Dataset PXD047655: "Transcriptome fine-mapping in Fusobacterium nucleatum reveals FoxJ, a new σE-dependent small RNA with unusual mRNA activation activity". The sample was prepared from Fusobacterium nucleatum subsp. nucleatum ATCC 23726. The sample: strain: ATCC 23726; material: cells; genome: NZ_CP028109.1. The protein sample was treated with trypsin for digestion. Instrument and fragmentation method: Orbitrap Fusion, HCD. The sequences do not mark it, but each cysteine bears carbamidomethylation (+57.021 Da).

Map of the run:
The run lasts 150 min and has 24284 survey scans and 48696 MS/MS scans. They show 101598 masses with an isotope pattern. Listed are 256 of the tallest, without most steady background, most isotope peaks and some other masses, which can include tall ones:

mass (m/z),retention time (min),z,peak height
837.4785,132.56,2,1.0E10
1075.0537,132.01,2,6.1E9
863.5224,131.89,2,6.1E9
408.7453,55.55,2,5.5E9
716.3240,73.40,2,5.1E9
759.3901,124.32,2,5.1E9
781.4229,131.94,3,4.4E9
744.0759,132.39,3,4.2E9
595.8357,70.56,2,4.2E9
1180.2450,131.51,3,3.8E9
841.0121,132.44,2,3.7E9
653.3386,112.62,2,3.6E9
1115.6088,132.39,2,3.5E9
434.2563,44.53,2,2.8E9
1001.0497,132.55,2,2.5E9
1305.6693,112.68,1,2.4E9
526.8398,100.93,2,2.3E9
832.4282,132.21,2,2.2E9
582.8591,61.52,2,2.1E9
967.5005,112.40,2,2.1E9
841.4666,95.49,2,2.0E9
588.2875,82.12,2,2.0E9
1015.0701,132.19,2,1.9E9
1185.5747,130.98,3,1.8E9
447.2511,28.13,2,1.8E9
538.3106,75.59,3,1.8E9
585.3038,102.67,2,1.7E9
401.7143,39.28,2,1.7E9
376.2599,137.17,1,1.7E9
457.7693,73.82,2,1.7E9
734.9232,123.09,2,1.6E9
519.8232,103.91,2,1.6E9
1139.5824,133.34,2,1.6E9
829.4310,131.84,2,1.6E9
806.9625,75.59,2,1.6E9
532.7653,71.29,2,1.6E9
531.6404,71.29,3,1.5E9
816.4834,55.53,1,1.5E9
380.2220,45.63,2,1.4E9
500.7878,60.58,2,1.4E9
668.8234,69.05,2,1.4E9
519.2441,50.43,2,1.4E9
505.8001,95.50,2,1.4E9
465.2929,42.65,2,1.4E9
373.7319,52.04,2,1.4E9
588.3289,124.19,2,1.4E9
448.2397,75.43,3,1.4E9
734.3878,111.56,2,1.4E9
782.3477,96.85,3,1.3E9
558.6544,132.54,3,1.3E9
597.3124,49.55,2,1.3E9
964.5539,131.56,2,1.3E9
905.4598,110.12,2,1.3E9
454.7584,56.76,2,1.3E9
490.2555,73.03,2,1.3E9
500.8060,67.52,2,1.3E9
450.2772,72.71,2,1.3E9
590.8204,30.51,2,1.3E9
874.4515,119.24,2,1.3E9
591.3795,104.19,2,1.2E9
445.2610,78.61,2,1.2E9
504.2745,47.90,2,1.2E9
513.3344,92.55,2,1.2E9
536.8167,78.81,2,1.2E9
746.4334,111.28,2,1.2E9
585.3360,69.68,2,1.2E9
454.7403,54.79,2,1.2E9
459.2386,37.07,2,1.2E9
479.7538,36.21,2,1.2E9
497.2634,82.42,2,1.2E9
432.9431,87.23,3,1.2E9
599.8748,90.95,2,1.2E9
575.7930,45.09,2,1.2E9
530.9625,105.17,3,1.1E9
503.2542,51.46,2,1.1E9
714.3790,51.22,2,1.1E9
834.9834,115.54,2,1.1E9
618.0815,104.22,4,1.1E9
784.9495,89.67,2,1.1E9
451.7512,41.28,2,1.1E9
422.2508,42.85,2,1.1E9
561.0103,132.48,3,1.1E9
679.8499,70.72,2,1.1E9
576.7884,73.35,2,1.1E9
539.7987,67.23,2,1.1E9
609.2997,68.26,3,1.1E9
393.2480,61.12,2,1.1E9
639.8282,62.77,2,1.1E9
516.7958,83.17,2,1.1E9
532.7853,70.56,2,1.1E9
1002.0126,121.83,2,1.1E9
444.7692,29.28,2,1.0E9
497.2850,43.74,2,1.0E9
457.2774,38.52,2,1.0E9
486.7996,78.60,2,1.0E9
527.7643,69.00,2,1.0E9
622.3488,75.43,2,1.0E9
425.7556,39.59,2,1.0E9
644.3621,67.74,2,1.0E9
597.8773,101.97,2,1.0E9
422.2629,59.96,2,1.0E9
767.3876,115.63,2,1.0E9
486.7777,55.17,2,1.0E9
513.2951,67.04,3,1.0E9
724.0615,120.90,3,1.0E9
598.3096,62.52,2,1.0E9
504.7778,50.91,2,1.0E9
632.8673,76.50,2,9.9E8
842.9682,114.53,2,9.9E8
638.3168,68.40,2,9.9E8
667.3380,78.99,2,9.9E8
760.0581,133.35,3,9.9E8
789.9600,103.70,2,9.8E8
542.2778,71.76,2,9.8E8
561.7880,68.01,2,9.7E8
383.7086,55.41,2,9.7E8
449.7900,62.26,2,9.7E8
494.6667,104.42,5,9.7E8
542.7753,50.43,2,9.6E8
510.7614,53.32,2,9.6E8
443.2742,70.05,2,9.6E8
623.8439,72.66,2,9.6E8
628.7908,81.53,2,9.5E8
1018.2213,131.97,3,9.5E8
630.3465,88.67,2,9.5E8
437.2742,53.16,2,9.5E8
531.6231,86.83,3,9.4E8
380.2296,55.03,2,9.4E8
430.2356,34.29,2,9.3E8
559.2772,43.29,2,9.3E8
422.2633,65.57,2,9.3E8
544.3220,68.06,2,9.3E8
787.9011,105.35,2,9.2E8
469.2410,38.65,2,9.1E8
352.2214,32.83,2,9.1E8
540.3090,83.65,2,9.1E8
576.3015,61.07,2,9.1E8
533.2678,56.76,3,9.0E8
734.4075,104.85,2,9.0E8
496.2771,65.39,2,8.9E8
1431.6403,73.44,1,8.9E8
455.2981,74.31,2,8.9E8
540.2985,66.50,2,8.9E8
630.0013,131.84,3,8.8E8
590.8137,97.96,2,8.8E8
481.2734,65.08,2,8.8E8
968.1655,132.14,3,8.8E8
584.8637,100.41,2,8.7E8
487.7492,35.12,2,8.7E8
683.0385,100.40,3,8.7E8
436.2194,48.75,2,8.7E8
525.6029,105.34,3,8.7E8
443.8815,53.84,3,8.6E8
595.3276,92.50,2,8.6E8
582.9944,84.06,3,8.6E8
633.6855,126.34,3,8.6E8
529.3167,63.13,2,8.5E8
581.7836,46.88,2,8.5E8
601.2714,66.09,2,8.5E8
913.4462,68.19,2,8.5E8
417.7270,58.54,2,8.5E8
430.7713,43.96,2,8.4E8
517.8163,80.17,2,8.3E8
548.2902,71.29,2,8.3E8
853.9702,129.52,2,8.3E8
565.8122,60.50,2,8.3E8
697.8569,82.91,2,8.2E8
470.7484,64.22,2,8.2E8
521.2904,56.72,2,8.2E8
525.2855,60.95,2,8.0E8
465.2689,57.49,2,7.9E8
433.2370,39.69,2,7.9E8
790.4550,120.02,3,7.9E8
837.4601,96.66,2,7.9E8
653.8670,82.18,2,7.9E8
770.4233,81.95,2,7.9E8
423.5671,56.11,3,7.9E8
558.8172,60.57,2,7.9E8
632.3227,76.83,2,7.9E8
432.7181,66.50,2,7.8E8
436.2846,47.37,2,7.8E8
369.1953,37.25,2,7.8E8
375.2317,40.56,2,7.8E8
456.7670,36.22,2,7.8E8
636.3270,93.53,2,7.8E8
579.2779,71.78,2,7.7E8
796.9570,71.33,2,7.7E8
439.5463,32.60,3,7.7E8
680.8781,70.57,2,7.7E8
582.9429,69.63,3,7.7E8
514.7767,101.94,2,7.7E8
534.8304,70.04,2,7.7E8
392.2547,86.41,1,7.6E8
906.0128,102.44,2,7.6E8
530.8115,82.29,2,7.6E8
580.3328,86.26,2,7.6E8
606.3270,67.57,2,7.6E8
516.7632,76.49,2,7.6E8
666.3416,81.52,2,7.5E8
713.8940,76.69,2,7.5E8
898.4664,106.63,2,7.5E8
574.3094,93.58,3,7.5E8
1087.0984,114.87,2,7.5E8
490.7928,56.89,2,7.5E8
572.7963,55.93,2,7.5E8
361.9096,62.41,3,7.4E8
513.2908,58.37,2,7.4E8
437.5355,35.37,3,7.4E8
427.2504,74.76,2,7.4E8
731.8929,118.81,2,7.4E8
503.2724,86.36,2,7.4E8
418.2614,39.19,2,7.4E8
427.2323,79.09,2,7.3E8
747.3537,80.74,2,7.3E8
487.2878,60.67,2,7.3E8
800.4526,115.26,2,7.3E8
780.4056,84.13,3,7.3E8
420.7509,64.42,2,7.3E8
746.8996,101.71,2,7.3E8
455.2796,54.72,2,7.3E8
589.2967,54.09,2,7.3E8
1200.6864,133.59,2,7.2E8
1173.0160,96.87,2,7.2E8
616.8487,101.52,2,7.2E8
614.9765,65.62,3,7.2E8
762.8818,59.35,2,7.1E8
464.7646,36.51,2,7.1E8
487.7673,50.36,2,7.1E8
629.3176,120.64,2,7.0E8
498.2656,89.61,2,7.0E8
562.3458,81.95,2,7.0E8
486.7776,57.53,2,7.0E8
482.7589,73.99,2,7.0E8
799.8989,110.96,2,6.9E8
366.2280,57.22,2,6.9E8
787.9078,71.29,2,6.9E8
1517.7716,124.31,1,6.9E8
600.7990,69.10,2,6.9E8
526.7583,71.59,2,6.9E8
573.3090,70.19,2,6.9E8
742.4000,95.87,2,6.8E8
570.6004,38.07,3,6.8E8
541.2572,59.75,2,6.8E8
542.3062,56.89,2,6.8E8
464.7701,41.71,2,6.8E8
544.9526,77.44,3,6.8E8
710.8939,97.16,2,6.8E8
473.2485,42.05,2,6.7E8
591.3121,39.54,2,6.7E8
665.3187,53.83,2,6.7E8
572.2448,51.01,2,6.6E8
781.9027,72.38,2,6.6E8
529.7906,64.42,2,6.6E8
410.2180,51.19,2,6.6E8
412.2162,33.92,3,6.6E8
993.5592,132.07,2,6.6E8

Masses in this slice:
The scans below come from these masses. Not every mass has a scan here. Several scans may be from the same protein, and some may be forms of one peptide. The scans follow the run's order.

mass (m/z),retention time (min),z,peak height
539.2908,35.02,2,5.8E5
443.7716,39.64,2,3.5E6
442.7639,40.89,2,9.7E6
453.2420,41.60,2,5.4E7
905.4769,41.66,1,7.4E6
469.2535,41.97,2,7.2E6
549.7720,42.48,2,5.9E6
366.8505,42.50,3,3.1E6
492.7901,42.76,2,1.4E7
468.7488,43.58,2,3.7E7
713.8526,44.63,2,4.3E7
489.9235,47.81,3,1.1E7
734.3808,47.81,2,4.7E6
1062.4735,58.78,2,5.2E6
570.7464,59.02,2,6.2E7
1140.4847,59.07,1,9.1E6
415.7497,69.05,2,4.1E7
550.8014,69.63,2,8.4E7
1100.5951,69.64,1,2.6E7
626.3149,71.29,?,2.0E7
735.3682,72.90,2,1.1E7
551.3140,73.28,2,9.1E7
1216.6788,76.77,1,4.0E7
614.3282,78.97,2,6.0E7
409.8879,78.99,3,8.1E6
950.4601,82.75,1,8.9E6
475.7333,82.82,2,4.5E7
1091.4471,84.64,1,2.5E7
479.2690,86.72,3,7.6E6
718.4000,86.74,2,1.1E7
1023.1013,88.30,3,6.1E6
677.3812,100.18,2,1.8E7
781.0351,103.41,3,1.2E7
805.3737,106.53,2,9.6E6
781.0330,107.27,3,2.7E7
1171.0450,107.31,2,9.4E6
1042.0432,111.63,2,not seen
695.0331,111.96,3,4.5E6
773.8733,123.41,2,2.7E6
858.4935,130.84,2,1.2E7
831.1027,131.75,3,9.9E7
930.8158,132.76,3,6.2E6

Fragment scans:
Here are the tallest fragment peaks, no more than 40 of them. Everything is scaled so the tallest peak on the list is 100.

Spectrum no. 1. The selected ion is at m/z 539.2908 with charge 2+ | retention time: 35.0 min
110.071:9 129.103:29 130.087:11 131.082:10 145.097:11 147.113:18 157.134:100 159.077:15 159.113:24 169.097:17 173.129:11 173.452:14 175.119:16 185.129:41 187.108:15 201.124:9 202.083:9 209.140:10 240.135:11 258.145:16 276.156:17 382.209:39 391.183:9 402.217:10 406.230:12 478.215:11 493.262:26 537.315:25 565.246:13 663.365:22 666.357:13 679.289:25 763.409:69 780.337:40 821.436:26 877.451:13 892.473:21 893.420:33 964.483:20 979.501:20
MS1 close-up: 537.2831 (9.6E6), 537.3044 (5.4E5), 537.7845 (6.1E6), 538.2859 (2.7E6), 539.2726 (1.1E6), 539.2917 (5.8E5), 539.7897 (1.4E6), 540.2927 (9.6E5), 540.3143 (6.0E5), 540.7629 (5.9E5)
Ion assignments: 175.119: y1, 537.315: y4, 666.357: y5, 763.409: y6, 382.209: y6²⁺, 877.451: y7, 964.483: y8, 201.124: b2, 173.129: a2
Best hit: ISNPEAYKR (99%)
Probably mixed in: AILTNSSDEK, charge 2, m/z 539.27; its peaks: 147.113: y1, 185.129: b2, 276.156: y2, 391.183: y3, 478.215: y4, 565.246: y5, 679.289: y6, 780.337: y7, 893.420: y8

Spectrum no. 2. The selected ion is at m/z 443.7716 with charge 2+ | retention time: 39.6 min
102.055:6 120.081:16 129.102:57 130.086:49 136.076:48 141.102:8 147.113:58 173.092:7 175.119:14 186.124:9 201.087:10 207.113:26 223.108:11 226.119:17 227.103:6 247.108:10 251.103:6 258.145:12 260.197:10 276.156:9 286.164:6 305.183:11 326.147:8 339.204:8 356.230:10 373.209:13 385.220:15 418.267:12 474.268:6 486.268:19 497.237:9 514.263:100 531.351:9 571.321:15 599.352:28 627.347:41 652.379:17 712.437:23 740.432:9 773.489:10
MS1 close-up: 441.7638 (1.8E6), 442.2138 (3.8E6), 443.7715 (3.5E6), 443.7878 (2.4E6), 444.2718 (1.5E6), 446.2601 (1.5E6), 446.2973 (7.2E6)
Ion assignments: 147.113: y1, 260.197: y2, 385.220: b3, 514.263: b4, 627.347: b5, 740.432: b6, 129.102: y1-H2O, 130.086: y1-NH3, 497.237: b4-NH3, 486.268: a4, 599.352: a5, 712.437: a6, 102.055: immonium E
Best hit: RVEEILK (85%)

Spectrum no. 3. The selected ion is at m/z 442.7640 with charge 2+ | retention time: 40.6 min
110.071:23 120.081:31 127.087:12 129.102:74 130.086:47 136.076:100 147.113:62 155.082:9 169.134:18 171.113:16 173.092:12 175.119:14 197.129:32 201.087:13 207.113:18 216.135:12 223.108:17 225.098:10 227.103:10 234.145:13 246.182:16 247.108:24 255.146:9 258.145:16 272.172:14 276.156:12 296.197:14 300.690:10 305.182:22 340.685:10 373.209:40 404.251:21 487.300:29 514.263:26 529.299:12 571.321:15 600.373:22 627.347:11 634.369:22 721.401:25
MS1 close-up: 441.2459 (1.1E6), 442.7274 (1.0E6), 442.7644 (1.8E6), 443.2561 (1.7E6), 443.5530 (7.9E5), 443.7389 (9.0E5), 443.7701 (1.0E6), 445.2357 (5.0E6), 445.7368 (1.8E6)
Ion assignments: 147.113: y1, 234.145: y2, 305.182: y3, 404.251: y4, 600.373: y6, 300.690: y6²⁺, 171.113: b2, 129.102: y1-H2O, 130.086: y1-NH3, 216.135: y2-H2O, 258.145: internal VAS, 296.197: internal PVV
Best hit: LGNPVVASK (99%)

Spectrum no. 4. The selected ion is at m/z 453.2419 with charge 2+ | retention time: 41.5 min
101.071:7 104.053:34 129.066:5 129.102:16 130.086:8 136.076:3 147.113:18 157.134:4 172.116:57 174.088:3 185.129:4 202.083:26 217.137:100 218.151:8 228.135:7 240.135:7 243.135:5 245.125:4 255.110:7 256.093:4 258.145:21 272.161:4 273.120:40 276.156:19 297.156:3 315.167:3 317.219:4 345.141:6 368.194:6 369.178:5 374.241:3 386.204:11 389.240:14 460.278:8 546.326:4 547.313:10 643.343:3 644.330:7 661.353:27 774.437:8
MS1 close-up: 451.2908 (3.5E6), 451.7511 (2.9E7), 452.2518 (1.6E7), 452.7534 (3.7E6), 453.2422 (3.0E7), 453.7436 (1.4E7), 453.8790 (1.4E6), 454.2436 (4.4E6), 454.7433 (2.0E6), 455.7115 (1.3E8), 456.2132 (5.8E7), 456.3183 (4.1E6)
Ion assignments: 147.113: y1, 276.156: y2, 389.240: y3, 460.278: y4, 547.313: y5, 661.353: y6, 774.437: y7, 129.102: y1-H2O, 130.086: y1-NH3, 258.145: y2-H2O, 643.343: y6-H2O, 644.330: y6-NH3, 217.137: a2, 157.134: internal AI-CO, 174.088: internal NS-CO, 185.129: internal AI, 202.083: internal NS, 228.135: internal IN, 243.135: internal IE, 255.110: internal NSA-H2O, 272.161: internal SAI, 273.120: internal NSA, 297.156: internal INS-H2O, 315.167: internal INS, 386.204: internal INSA, 104.053: immonium M
Best hit: MINSAIEK (99%)

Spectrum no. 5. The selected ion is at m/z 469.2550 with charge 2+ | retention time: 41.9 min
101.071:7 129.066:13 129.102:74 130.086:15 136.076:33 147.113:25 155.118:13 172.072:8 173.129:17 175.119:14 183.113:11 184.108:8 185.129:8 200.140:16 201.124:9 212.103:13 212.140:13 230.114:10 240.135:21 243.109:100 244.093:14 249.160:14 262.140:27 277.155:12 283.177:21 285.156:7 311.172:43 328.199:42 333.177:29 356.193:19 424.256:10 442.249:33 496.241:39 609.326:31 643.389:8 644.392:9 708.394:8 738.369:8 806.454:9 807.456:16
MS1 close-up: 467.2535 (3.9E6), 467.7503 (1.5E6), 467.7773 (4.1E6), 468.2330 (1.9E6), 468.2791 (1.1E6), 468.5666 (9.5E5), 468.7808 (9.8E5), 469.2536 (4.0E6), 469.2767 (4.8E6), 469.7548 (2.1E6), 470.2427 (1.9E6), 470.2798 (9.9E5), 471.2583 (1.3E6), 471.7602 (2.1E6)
Ion assignments: 147.113: y1, 262.140: y2, 333.177: y3, 496.241: y4, 609.326: y5, 708.394: y6, 129.066: b2, 230.114: b3, 129.102: y1-H2O, 130.086: y1-NH3, 212.103: b3-H2O, 311.172: b4-H2O, 424.256: b5-H2O, 101.071: a2, 136.076: immonium Y
Best hit: AGTVIYADK (99%)

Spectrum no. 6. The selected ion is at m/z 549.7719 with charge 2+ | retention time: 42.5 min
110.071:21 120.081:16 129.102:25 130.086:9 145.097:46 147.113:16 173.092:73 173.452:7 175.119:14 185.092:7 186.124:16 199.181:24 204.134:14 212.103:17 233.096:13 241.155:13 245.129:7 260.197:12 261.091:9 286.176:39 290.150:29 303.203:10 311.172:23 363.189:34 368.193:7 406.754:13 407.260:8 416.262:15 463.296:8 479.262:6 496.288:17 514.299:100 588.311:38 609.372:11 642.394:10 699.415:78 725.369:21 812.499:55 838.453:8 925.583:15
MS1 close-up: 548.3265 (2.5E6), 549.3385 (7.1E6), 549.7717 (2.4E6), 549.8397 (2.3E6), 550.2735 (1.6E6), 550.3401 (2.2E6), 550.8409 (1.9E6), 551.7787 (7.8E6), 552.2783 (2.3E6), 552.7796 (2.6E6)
Ion assignments: 175.119: y1, 416.262: y3, 588.311: y5, 725.369: y6, 363.189: y6²⁺, 838.453: y7, 261.091: b2, 233.096: a2, 110.071: immonium H
Best hit: EMLHGDLQR (99%)
Probably mixed in: TAIIGKPNVGK, charge 2, m/z 549.34; its peaks: 147.113: y1, 173.092: b2, 204.134: y2, 286.176: b3, 303.203: y3, 514.299: y5, 642.394: y6, 699.415: y7, 812.499: y8, 925.583: y9

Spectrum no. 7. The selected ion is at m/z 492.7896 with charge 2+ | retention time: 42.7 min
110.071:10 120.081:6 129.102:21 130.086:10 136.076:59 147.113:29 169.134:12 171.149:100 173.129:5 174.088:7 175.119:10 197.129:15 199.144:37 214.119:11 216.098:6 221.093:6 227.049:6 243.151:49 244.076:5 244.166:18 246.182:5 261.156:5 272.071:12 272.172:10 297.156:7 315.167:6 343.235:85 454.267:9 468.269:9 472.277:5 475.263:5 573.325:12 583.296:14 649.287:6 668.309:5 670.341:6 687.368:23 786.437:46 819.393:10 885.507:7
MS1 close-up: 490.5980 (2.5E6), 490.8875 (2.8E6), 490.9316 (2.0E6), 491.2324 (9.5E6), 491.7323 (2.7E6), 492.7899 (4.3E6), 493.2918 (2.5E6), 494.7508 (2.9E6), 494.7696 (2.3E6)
Ion assignments: 147.113: y1, 246.182: y2, 343.235: y3, 472.277: y4, 573.325: y5, 687.368: y6, 786.437: y7, 885.507: y8, 199.144: b2, 129.102: y1-H2O, 130.086: y1-NH3, 454.267: y4-H2O, 670.341: y6-NH3, 171.149: a2, 169.134: internal PV-CO, 197.129: internal PV, 214.119: internal VN, 216.098: internal NT, 297.156: internal VNT-H2O, 315.167: internal VNT
Best hit: VVVNTEPVK (99%)

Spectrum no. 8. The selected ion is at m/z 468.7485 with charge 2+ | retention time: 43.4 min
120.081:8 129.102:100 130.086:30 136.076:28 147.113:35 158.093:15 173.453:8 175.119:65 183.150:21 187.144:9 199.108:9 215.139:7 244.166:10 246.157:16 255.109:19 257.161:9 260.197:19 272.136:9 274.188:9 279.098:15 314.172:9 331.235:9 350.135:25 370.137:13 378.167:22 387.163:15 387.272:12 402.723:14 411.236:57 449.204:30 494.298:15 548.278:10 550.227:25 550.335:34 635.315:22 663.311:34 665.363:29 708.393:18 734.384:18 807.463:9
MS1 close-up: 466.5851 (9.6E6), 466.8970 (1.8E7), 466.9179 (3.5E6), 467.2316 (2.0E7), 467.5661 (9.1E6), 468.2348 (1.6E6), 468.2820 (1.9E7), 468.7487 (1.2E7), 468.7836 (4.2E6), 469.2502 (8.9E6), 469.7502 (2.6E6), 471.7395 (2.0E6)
Ion assignments: 175.119: y1, 274.188: y2, 387.272: y3, 550.335: y4, 665.363: y5, 411.236: y6²⁺, 272.136: b2, 387.163: b3, 550.227: b4, 663.311: b5, 158.093: y1-NH3, 257.161: y2-NH3, 402.723: y6-NH3²⁺, 255.109: b2-NH3, 370.137: b3-NH3, 635.315: a5, 279.098: internal DY, 136.076: immonium Y
Best hit: DRDYLVR (99%)
Probably mixed in: KVVDYAIK, charge 2, m/z 468.28; its peaks: 147.113: y1, 260.197: y2, 331.235: y3, 494.298: y4, 708.393: y6, 807.463: y7

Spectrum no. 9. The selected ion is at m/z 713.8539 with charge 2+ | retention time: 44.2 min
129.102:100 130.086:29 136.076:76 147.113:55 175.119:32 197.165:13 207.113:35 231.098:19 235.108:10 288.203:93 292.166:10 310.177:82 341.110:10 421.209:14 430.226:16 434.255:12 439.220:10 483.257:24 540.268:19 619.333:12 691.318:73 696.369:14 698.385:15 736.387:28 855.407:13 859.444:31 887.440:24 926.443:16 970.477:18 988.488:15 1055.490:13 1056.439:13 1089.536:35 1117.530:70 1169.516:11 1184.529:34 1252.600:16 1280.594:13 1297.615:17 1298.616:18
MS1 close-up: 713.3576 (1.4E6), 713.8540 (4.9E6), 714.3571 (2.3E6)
Ion assignments: 147.113: y1, 310.177: y2, 439.220: y3, 540.268: y4, 736.387: y6, 235.108: b2, 691.318: b6, 887.440: b8, 988.488: b9, 1117.530: b10, 1280.594: b11, 129.102: y1-H2O, 130.086: y1-NH3, 292.166: y2-H2O, 421.209: y3-H2O, 970.477: b9-H2O, 207.113: a2, 859.444: a8, 1089.536: a10, 1252.600: a11, 231.098: internal TE, 136.076: immonium Y
Best hit: AYGQRDPVTEYK (99%)

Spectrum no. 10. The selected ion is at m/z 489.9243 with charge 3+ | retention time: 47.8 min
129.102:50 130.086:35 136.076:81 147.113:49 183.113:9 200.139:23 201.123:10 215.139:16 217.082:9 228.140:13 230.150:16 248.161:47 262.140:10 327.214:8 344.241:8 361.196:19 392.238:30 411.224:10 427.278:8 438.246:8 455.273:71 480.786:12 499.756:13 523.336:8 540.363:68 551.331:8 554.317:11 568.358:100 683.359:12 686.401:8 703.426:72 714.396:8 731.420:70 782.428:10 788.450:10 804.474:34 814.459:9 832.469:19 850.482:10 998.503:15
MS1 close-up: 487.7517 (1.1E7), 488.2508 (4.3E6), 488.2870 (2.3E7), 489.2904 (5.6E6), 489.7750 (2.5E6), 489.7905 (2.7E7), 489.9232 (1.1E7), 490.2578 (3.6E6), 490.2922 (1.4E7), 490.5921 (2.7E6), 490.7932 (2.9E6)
Ion assignments: 147.113: y1, 554.317: y4, 683.359: y5, 782.428: y6, 998.503: y8, 499.756: y8²⁺, 129.102: y1-H2O, 130.086: y1-NH3, 200.139: a2
Best hit: NLEISEVEHNRK (90%)
Probably mixed in: RGLQLYTK, charge 2, m/z 489.79; its peaks: 248.161: y2, 327.214: b3, 411.224: y3, 455.273: b4, 568.358: b5, 731.420: b6, 832.469: b7

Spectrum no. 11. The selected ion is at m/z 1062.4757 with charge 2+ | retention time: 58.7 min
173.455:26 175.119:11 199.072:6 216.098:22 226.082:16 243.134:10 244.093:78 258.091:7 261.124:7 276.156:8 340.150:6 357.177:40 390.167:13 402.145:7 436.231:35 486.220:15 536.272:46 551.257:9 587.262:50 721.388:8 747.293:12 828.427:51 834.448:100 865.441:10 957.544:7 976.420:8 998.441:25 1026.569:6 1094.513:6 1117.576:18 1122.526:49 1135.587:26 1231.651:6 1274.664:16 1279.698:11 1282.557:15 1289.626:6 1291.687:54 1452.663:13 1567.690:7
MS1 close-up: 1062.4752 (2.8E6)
Ion assignments: 276.156: y2, 536.272: y4, 721.388: y6, 865.441: y8, 1122.526: y10, 1282.557: y11, 1452.663: y13, 1567.690: y14, 244.093: b2, 357.177: b3, 486.220: b4, 226.082: b2-H2O, 340.150: b3-NH3, 216.098: a2, 390.167: internal PYE, 402.145: internal PCGS, 587.262: internal PCGSGK
Best hit: NEIEADGLCPCGSGKPYEK (99%)

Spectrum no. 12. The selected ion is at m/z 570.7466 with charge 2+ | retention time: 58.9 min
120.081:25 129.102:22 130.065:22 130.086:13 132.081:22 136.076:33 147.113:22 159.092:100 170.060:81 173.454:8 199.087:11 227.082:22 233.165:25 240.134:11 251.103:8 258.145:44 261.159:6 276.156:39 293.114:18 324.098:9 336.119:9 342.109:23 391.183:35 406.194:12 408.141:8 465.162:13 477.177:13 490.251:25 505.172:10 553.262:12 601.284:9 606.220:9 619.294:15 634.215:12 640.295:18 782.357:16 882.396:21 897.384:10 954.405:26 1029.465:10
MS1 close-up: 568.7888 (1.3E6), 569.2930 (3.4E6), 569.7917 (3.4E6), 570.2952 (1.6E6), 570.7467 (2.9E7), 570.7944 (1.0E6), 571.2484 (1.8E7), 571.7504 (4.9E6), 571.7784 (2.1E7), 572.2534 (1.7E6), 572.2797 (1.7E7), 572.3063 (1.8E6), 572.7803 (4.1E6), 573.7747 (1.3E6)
Ion assignments: 147.113: y1, 276.156: y2, 391.183: y3, 490.251: y4, 619.294: y5, 782.357: y6, 897.384: y7, 954.405: y8, 129.102: y1-H2O, 130.086: y1-NH3, 258.145: y2-H2O, 601.284: y5-H2O, 293.114: internal YE, 336.119: internal GDY, 408.141: internal DYE, 465.162: internal GDYE, 136.076: immonium Y, 159.092: immonium W
Best hit: WGDYEVDEK (99%)

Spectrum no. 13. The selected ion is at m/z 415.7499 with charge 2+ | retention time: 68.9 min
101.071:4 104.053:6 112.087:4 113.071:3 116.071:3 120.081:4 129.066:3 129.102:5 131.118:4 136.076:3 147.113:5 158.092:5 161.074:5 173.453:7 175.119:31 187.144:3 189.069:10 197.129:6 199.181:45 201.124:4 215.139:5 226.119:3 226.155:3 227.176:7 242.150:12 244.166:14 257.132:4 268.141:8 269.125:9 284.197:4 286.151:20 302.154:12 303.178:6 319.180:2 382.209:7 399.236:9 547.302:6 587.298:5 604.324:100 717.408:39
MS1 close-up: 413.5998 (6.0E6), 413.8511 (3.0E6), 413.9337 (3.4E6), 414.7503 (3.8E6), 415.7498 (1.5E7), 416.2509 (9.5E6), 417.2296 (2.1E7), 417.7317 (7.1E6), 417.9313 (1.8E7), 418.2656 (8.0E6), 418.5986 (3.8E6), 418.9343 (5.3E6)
Ion assignments: 175.119: y1, 303.178: y2, 547.302: y4, 604.324: y5, 717.408: y6, 227.176: b2, 284.197: b3, 158.092: y1-NH3, 286.151: y2-NH3, 399.236: y3-NH3, 587.298: y5-NH3, 199.181: a2, 161.074: internal GM-CO, 189.069: internal GM, 242.150: internal LQ, 302.154: internal LGM, 101.071: immonium Q, 104.053: immonium M, 112.087: immonium R-NH3
Best hit: ILGMLQR (80%)

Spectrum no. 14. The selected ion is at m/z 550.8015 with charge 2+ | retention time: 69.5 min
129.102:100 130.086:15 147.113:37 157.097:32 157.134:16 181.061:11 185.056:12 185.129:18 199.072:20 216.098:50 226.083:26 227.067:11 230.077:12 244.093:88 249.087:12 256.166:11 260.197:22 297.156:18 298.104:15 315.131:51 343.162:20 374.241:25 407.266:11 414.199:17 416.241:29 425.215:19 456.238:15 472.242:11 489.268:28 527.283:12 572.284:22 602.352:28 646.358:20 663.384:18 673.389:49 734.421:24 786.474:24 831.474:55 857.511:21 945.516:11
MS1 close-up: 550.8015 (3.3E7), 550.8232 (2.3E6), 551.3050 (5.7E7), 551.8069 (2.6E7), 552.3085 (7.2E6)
Ion assignments: 147.113: y1, 260.197: y2, 374.241: y3, 489.268: y4, 602.352: y5, 673.389: y6, 786.474: y7, 857.511: y8, 244.093: b2, 315.131: b3, 129.102: y1-H2O, 130.086: y1-NH3, 472.242: y4-NH3, 226.083: b2-H2O, 227.067: b2-NH3, 298.104: b3-NH3, 216.098: a2, 157.134: internal AL-CO, 185.129: internal AL, 230.077: internal DN, 256.166: internal ALA, 343.162: internal IDN, 414.199: internal AIDN
Best hit: NEALAIDNLK (99%)
Probably mixed in: GVNPAQQFIK, charge 2, m/z 551.31; its peaks: 157.097: b2, 407.266: y3, 663.384: y5, 734.421: y6, 831.474: y7, 945.516: y8

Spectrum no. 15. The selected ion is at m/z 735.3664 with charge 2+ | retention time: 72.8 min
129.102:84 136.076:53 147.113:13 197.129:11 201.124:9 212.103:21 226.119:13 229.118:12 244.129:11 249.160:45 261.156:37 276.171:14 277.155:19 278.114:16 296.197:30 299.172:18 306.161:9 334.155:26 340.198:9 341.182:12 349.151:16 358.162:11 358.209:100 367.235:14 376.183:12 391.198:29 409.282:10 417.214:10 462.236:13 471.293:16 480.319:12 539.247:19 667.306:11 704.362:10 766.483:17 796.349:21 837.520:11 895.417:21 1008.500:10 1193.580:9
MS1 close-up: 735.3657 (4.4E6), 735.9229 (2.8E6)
Ion assignments: 147.113: y1, 261.156: y2, 376.183: y3, 539.247: y4, 667.306: y5, 796.349: y6, 895.417: y7, 1008.500: y8, 1193.580: y10, 277.155: b2, 391.198: b3, 462.236: b4, 129.102: y1-H2O, 244.129: y2-NH3, 249.160: a2, 299.172: internal NAL, 349.151: internal YNA, 136.076: immonium Y
Best hit: IYNALVEQYN[Deamidated]NK (98%)

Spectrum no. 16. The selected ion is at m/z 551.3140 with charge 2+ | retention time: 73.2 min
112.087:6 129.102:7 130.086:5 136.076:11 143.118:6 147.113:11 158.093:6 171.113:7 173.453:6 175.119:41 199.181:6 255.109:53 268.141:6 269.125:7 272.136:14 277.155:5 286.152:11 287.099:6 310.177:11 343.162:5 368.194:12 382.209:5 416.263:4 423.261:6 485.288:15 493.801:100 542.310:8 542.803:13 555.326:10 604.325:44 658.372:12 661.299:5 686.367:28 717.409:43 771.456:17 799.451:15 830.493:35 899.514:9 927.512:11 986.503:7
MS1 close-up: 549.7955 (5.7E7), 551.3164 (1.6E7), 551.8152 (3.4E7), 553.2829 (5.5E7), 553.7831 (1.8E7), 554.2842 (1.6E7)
Ion assignments: 175.119: y1, 416.263: y3, 604.325: y5, 717.409: y6, 830.493: y7, 493.801: y8²⁺, 272.136: b2, 555.326: b5, 686.367: b6, 799.451: b7, 927.512: b8, 158.093: y1-NH3, 286.152: y2-NH3, 485.288: y8-NH3²⁺, 255.109: b2-NH3, 368.194: b3-NH3, 658.372: a6, 771.456: a7, 899.514: a8, 542.310: parent-H2O²⁺, 542.803: parent-NH3²⁺, 143.118: internal LG-CO, 171.113: internal LG, 112.087: immonium R-NH3
Best hit: DRILGMLQR (99%)

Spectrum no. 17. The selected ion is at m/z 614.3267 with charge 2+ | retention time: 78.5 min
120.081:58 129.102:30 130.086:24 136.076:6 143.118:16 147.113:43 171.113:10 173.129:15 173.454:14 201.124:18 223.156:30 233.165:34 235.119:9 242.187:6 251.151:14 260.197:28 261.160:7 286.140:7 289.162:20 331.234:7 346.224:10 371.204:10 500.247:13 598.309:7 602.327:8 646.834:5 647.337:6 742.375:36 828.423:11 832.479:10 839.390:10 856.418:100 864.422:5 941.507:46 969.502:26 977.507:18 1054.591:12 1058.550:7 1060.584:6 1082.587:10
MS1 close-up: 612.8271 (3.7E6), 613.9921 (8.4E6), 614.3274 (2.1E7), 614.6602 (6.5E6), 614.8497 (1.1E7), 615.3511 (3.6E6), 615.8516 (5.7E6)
Ion assignments: 289.162: y2, 602.327: y5, 864.422: y7, 977.507: y8, 251.151: b2, 346.224: b3-H2O, 223.156: a2, 120.081: immonium F
Best hit: HILFDVVDNR (90%)
Probably mixed in: RVDELENILK, charge 2, m/z 614.85; its peaks: 147.113: y1, 260.197: y2, 371.204: b3, 500.247: b4, 742.375: b6, 856.418: b7, 969.502: b8, 1082.587: b9

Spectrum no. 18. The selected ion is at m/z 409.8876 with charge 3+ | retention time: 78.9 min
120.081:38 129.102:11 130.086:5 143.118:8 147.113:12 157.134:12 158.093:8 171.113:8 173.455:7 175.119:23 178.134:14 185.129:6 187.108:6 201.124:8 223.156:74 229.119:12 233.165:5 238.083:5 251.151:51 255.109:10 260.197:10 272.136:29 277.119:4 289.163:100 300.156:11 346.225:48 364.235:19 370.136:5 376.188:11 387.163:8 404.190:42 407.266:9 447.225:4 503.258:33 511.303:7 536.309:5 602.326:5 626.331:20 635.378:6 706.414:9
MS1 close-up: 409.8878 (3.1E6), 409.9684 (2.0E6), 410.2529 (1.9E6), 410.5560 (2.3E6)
Same neutral mass as scan 17, at another charge and at about the same time. The peaks in common include scan 17's b2, y2 and y5.
Ion assignments: 175.119: y1, 289.163: y2, 404.190: y3, 503.258: y4, 602.326: y5, 251.151: b2, 364.235: b3, 511.303: b4, 626.331: b5, 158.093: y1-NH3, 272.136: y2-NH3, 387.163: y3-NH3, 346.225: b3-H2O, 223.156: a2, 376.188: internal LFD, 120.081: immonium F
Best hit: HILFDVVDNR (99%)

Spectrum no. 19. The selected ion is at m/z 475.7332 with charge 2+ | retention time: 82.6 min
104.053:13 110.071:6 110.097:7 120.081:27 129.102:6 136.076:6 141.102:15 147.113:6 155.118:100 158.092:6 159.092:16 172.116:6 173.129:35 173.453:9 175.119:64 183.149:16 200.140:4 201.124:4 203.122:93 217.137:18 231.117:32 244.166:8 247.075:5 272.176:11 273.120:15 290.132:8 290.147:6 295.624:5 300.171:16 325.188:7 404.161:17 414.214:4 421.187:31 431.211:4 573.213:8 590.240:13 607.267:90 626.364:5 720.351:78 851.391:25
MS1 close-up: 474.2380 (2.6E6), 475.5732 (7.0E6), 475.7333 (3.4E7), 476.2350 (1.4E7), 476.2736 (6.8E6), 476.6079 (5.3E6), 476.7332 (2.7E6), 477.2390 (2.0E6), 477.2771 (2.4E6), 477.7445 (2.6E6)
Ion assignments: 175.119: y1, 290.147: y2, 421.187: y3, 607.267: y4, 720.351: y5, 851.391: y6, 231.117: b2, 158.092: y1-NH3, 273.120: y2-NH3, 404.161: y3-NH3, 590.240: y4-NH3, 295.624: y4-NH3²⁺, 203.122: a2, 247.075: internal MD, 272.176: internal IW-CO, 300.171: internal IW, 431.211: internal MIW, 104.053: immonium M, 159.092: immonium W
Best hit: VMIWMDR (99%)

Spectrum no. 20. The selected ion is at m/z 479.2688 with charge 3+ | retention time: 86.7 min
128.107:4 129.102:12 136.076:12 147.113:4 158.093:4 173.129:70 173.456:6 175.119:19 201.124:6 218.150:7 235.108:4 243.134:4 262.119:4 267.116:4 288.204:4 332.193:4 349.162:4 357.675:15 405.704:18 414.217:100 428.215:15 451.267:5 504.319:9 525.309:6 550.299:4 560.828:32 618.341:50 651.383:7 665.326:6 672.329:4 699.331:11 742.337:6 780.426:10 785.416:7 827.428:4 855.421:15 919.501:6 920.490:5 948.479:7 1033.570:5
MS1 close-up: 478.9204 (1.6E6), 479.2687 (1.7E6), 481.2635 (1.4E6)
Ion assignments: 175.119: y1, 288.204: y2, 451.267: y3, 651.383: y5, 780.426: y6, 525.309: y8²⁺, 560.828: y9²⁺, 618.341: y10²⁺, 201.124: b2, 785.416: b7, 158.093: y1-NH3, 919.501: y7-NH3, 855.421: b8-NH3, 428.215: b8-NH3²⁺, 173.129: a2, 136.076: immonium Y
Best hit: SLDALRESIYLR (99%)

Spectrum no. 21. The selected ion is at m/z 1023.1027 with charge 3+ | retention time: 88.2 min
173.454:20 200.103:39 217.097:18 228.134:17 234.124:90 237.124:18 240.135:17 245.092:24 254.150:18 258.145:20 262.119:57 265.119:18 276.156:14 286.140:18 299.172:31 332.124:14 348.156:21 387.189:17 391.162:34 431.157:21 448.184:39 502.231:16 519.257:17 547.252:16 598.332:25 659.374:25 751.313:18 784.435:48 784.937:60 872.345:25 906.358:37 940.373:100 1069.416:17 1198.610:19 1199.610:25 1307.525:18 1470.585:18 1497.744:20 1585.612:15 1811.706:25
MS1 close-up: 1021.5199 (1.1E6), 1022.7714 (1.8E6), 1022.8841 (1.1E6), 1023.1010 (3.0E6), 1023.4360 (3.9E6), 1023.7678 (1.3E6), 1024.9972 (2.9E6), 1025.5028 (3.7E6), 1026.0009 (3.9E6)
Ion assignments: none
Best hit: unknown

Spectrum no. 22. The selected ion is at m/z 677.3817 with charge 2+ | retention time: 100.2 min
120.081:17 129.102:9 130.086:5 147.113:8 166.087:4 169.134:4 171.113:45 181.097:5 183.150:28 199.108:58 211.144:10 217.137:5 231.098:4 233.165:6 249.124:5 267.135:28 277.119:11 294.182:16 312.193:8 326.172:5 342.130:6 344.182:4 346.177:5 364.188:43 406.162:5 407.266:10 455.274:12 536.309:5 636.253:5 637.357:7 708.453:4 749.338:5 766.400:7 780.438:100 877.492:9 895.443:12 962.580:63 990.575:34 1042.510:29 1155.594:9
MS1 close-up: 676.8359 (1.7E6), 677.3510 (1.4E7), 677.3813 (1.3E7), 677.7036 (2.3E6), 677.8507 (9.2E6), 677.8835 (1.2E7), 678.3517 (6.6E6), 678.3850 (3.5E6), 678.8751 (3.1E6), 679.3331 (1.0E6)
Ion assignments: 166.087: y1, 267.135: y2, 364.188: y3, 455.274: b4, 780.438: b7, 877.492: b8, 990.575: b9, 249.124: y2-H2O, 346.177: y3-H2O, 962.580: a9, 326.172: internal PID, 120.081: immonium F
Best hit: ANLRPIDPIPTF (99%)
Probably mixed in: TPIFEETELFK, charge 2, m/z 677.35; its peaks: 147.113: y1, 199.108: b2, 294.182: y2, 312.193: b3, 407.266: y3, 536.309: y4, 637.357: y5, 766.400: y6, 895.443: y7, 1042.510: y8, 1155.594: y9

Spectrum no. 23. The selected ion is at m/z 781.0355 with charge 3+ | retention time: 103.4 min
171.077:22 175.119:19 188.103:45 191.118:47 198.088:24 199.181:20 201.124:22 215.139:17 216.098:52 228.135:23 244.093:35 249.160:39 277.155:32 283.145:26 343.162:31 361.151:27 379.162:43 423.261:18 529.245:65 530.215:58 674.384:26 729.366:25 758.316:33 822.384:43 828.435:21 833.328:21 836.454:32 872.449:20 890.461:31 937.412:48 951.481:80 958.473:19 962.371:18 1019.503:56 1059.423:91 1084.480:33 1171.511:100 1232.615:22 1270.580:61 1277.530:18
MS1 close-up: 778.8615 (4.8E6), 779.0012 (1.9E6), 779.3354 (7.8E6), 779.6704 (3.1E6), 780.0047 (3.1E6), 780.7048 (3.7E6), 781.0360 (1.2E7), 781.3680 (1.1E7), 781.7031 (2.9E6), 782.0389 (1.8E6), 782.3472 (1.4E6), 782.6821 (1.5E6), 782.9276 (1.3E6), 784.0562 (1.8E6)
Ion assignments: 423.261: y3, 836.454: y7, 951.481: y8, 1277.530: b10, 191.118: a2
Best hit: FAPEMREDWDIDGLNEYLK (60%)

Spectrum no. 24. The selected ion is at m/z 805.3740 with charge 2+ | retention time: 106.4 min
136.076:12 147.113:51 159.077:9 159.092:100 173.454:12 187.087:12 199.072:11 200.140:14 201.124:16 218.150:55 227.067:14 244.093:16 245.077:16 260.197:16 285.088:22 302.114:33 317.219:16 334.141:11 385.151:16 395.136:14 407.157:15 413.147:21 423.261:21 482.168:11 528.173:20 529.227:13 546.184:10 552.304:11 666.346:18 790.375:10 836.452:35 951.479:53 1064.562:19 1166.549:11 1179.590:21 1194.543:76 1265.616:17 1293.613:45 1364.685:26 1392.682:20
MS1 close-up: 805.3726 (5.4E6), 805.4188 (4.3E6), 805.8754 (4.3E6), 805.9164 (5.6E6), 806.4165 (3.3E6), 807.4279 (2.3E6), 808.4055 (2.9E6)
Ion assignments: 147.113: y1, 260.197: y2, 423.261: y3, 552.304: y4, 666.346: y5, 836.452: y7, 951.479: y8, 1064.562: y9, 1179.590: y10, 245.077: b2, 546.184: b4, 227.067: b2-H2O, 413.147: b3-H2O, 528.173: b4-H2O, 244.093: internal NE, 302.114: internal DW, 407.157: internal NEY, 136.076: immonium Y, 159.092: immonium W
Best hit: EDWDIDGLNEYLK (99%)

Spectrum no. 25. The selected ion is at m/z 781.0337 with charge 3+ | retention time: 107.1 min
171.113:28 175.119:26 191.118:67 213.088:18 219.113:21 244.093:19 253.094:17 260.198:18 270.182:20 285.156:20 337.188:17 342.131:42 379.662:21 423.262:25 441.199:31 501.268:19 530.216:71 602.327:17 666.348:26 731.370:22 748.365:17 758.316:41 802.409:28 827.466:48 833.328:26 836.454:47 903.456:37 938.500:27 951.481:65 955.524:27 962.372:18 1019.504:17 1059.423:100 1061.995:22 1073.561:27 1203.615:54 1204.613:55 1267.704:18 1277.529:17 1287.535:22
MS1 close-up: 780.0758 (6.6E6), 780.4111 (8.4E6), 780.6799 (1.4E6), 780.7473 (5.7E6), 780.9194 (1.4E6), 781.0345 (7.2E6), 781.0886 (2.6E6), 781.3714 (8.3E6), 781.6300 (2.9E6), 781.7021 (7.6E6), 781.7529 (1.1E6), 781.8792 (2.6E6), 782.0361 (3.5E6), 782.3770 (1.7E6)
Relative to scan 24, the neutral mass is about 731.35 Da heavier. The peaks in common include scan 24's y2, y3, y5, y7 and y8. Moved by the same mass: scan 24's b4 to 1277.529 (b10 here).
Ion assignments: 260.198: y2, 423.262: y3, 666.348: y5, 836.454: y7, 951.481: y8, 1061.995: y17²⁺, 219.113: b2, 1277.529: b10, 191.118: a2, 285.156: internal GLN, 758.316: internal PEMRED
Best hit: FAPEMREDWDIDGLNEYLK (90%)

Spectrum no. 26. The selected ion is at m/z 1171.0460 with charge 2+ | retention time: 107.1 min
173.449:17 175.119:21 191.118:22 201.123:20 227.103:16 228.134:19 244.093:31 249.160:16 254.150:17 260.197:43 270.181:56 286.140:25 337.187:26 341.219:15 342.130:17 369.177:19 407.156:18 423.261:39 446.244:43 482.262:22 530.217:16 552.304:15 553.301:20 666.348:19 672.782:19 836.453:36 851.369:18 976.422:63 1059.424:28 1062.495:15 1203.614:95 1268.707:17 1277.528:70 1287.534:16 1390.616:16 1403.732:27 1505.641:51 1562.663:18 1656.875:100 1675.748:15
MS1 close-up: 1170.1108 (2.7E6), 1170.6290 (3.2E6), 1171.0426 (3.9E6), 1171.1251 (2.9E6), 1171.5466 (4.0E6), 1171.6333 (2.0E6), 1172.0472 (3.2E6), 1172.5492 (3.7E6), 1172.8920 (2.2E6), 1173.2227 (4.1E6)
The same neutral mass as scan 25, in a different charge state and at about the same time. Shared peaks include that scan's b10, y2, y3, y5 and y7.
Ion assignments: 260.197: y2, 423.261: y3, 552.304: y4, 666.348: y5, 836.453: y7, 976.422: b8, 1277.528: b10, 1390.616: b11, 1505.641: b12, 1562.663: b13, 1675.748: b14, 191.118: a2, 286.140: internal IDG, 407.156: internal NEY
Best hit: FAPEMREDWDIDGLNEYLK (99%)
Probably mixed in: GVLIATEPGVTVPYALNNLQDR, charge 2, m/z 1170.63; its peaks: 175.119: y1, 270.181: b3, 1203.614: y10, 1403.732: y12, 1656.875: y15

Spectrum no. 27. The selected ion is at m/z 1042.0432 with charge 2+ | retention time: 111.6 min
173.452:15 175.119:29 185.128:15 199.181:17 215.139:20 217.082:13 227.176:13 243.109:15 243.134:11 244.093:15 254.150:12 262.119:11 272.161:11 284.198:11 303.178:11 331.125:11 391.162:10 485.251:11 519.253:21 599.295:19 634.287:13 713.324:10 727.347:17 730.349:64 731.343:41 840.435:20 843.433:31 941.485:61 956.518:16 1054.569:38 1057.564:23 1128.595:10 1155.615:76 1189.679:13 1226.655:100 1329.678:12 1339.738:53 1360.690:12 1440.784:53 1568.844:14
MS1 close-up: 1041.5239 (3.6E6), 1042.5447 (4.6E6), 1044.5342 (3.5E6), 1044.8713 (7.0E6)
Ion assignments: 175.119: y1, 485.251: y3, 599.295: y4, 727.347: y5, 840.435: y6, 941.485: y7, 1054.569: y8, 1155.615: y9, 1226.655: y10, 1339.738: y11, 1440.784: y12, 1568.844: y13, 185.128: b2, 272.161: b3, 254.150: b3-H2O, 215.139: internal TL, 217.082: internal SE, 243.109: internal NQ, 244.093: internal EN, 331.125: internal SEN, 519.253: internal LQNY
Best hit: IASENQTLATITLQNYFR (99%)

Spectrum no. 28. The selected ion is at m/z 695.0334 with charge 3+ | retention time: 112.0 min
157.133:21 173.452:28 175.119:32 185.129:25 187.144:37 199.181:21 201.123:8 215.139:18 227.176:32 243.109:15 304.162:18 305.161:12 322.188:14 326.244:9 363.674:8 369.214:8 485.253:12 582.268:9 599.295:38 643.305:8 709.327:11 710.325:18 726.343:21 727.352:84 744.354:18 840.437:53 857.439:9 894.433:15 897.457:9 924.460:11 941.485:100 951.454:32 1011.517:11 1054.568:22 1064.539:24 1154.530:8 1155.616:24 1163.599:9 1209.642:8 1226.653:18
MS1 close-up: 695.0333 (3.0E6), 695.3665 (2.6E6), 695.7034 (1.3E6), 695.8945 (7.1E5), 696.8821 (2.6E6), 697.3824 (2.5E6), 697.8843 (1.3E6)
The same neutral mass as scan 27, at another charge and at about the same time. Shared peaks include that scan's y3, y4, y5, y6, y7, y8, y9 and y10.
Ion assignments: 175.119: y1, 322.188: y2, 485.253: y3, 599.295: y4, 727.352: y5, 840.437: y6, 941.485: y7, 1054.568: y8, 1155.616: y9, 1226.653: y10, 185.129: b2, 643.305: b6, 744.354: b7, 857.439: b8, 305.161: y2-NH3, 582.268: y4-NH3, 710.325: y5-NH3, 924.460: y7-NH3, 897.457: y15-H2O²⁺, 726.343: b7-H2O, 1011.517: b10-H2O, 157.133: a2, 187.144: internal TL-CO, 215.139: internal TL, 243.109: internal NQ
Best hit: IASENQTLATITLQNYFR (99%)

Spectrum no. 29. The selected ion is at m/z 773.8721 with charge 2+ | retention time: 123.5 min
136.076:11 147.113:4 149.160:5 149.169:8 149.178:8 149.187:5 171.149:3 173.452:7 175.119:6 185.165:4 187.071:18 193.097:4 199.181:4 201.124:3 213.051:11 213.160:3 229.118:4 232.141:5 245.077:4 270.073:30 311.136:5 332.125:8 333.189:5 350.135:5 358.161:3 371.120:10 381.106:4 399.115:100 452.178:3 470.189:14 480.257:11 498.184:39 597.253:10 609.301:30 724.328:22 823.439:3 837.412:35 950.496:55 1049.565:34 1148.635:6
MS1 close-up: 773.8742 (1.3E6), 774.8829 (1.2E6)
Ion assignments: 175.119: y1, 232.141: y2, 333.189: y3, 480.257: y4, 609.301: y5, 724.328: y6, 837.412: y7, 950.496: y8, 1049.565: y9, 1148.635: y10, 213.051: b2, 270.073: b3, 399.115: b4, 498.184: b5, 597.253: b6, 381.106: b4-H2O, 371.120: a4, 470.189: a5, 185.165: internal VI-CO, 187.071: internal GE, 201.124: internal EV-CO, 213.160: internal VI, 229.118: internal EV, 245.077: internal DE, 358.161: internal IDE
Best hit: DN[Ammonia-loss]GEVVIIDEFTGR (75%)

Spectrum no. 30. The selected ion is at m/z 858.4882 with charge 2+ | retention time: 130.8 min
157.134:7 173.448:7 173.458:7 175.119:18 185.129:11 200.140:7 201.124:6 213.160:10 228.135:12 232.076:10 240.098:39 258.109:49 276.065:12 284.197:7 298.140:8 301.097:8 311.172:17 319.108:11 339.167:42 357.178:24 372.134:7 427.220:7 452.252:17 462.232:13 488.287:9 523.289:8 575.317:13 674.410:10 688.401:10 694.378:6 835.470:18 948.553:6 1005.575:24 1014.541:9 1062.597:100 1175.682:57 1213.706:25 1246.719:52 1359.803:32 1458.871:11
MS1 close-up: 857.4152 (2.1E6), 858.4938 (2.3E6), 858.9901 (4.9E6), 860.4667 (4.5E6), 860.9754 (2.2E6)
Ion assignments: 175.119: y1, 462.232: y4, 575.317: y5, 688.401: y6, 835.470: y7, 948.553: y8, 1005.575: y9, 1062.597: y10, 1175.682: y11, 1246.719: y12, 1359.803: y13, 1458.871: y14, 258.109: b2, 357.178: b3, 240.098: b2-H2O, 339.167: b3-H2O, 452.252: b4-H2O, 523.289: b5-H2O, 694.378: b7-NH3, 157.134: internal LA-CO, 185.129: internal LA, 200.140: internal QV-CO, 213.160: internal VL, 228.135: internal QV, 284.197: internal VLA
Best hit: EQVLALGGLFILGTER (99%)

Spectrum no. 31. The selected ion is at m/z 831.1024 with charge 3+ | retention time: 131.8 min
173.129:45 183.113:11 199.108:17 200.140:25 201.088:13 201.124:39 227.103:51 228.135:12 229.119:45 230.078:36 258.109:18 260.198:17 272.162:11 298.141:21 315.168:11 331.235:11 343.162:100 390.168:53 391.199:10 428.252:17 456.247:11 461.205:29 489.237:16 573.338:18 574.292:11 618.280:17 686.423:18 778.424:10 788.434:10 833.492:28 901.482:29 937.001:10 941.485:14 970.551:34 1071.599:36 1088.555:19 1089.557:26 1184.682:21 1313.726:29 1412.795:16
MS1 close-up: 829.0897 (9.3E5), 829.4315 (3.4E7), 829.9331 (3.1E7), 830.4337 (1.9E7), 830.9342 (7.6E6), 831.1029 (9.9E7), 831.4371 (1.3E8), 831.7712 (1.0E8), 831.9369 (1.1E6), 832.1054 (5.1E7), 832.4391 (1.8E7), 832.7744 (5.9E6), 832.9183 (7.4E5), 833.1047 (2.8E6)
Ion assignments: 260.198: y2, 331.235: y3, 573.338: y5, 686.423: y6, 833.492: y7, 970.551: y8, 1071.599: y9, 1184.682: y10, 1313.726: y11, 1412.795: y12, 788.434: y13²⁺, 901.482: y15²⁺, 937.001: y16²⁺, 229.119: b2, 343.162: b3, 456.247: b4, 201.124: a2, 315.168: a3, 428.252: a4, 199.108: internal PE-CO, 200.140: internal NL-CO, 227.103: internal PE, 228.135: internal NL, 230.078: internal DN, 298.141: internal APE, 390.168: internal PEY, 391.199: internal NLY, 461.205: internal YAPE, 489.237: internal PEYV, 618.280: internal PEYVE
Best hit: IDNLYAPEYVELTHFLNQALK (99%)

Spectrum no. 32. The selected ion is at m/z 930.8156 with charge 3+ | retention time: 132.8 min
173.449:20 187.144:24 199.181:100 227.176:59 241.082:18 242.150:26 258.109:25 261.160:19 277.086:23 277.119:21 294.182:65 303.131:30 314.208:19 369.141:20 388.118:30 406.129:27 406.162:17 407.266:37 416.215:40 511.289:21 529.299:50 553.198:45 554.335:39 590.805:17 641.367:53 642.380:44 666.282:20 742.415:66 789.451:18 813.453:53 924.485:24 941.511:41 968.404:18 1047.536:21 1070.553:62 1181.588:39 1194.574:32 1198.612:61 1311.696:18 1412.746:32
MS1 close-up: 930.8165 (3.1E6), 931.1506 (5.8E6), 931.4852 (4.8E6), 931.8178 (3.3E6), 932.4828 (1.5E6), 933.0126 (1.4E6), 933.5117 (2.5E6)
Ion assignments: 294.182: y2, 407.266: y3, 554.335: y4, 641.367: y5, 742.415: y6, 813.453: y7, 941.511: y8, 1070.553: y9, 1198.612: y10, 1311.696: y11, 1412.746: y12, 227.176: b2, 314.208: b3, 529.299: b5, 642.380: b6, 789.451: b7, 1047.536: b9, 1194.574: b10, 924.485: y8-NH3, 1181.588: y10-NH3, 590.805: y10-H2O²⁺, 511.289: b5-H2O, 199.181: a2, 242.150: internal QI, 258.109: internal QE, 261.160: internal IF, 277.086: internal EM[Oxidation], 277.119: internal FE, 303.131: internal SSQ, 388.118: internal EEM[Oxidation]-H2O, 406.129: internal EEM[Oxidation], 406.162: internal FEE, 416.215: internal ISSQ, 553.198: internal FEEM[Oxidation]
Best hit: LISSQIFEEM[Oxidation]IATIQEQATSFLFK (99%)

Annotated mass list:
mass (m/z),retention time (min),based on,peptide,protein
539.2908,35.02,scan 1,ISNPEAYKR,"Peptidase, M23 family (D5RDZ3)"
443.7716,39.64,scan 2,RVEEILK,secA
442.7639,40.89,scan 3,LGNPVVASK,"Peptidase, M23 family (D5RDZ3)"
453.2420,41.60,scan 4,MINSAIEK,secA
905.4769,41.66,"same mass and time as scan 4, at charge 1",MINSAIEK,secA
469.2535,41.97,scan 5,AGTVIYADK,"Peptidase, M23 family (D5RDZ3)"
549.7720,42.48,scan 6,EMLHGDLQR,"Peptidase, M23 family (D5RDZ3)"
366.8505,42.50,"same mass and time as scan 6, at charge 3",EMLHGDLQR,"Peptidase, M23 family (D5RDZ3)"
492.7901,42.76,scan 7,VVVNTEPVK,secA
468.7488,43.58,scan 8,DRDYLVR,secA
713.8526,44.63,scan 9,AYGQRDPVTEYK,secA
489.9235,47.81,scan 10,NLEISEVEHNRK,"Peptidase, M23 family (D5RDZ3)"
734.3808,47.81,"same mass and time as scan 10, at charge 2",NLEISEVEHNRK,"Peptidase, M23 family (D5RDZ3)"
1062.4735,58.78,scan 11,NEIEADGLCPCGSGKPYEK,secA
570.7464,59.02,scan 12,WGDYEVDEK,secA
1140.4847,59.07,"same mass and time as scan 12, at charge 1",WGDYEVDEK,secA
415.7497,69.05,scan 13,ILGMLQR (uncertain),"secA, if the peptide is right"
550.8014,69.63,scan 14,NEALAIDNLK,secA
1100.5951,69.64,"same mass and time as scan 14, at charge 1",NEALAIDNLK,secA
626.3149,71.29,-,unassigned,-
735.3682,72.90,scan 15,IYNALVEQYN[Deamidated]NK,secA
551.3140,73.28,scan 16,DRILGMLQR,secA
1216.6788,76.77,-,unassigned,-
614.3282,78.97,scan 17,HILFDVVDNR,secA
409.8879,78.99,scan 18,HILFDVVDNR,secA
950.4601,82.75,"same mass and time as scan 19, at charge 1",VMIWMDR,secA
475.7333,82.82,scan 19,VMIWMDR,secA
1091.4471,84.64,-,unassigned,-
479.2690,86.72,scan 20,SLDALRESIYLR,secA
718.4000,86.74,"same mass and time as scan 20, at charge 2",SLDALRESIYLR,secA
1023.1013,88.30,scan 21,unassigned,-
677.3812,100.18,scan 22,ANLRPIDPIPTF,"Peptidase, M23 family (D5RDZ3)"
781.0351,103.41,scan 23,FAPEMREDWDIDGLNEYLK (uncertain),"secA, if the peptide is right"
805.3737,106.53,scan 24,EDWDIDGLNEYLK,secA
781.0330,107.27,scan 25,FAPEMREDWDIDGLNEYLK,secA
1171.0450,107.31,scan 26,FAPEMREDWDIDGLNEYLK,secA
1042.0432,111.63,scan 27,IASENQTLATITLQNYFR,secA
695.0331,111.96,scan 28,IASENQTLATITLQNYFR,secA
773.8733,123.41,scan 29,DN[Ammonia-loss]GEVVIIDEFTGR (uncertain),"secA, if the peptide is right"
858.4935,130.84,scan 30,EQVLALGGLFILGTER,secA
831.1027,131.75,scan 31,IDNLYAPEYVELTHFLNQALK,secA
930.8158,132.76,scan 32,LISSQIFEEM[Oxidation]IATIQEQATSFLFK,secA

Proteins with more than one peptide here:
- Scans 1, 3, 5, 6, 10 and 22: 6 peptides of Peptidase, M23 family (HMPREF0397_1428, D5RDZ3). These scans cover residues 108-119, 153-161, 289-297, 332-349 and 408-419 of its 419 residues.
- Scans 2, 4, 7, 8, 9, 11, 12, 14, 15, 16, 17, 18, 19, 20, 24, 25, 26, 27, 28, 30, 31 and 32: 19 peptides of Protein translocase subunit SecA (secA, Q8RI93). These scans cover residues 271-279, 292-319, 327-333, 370-387, 556-571, 613-619, 632-639, 674-692, 702-720, 745-756, 771-780, 787-843 and 847-865 of its 869 residues. Scans 13, 23 and 29 may belong here too.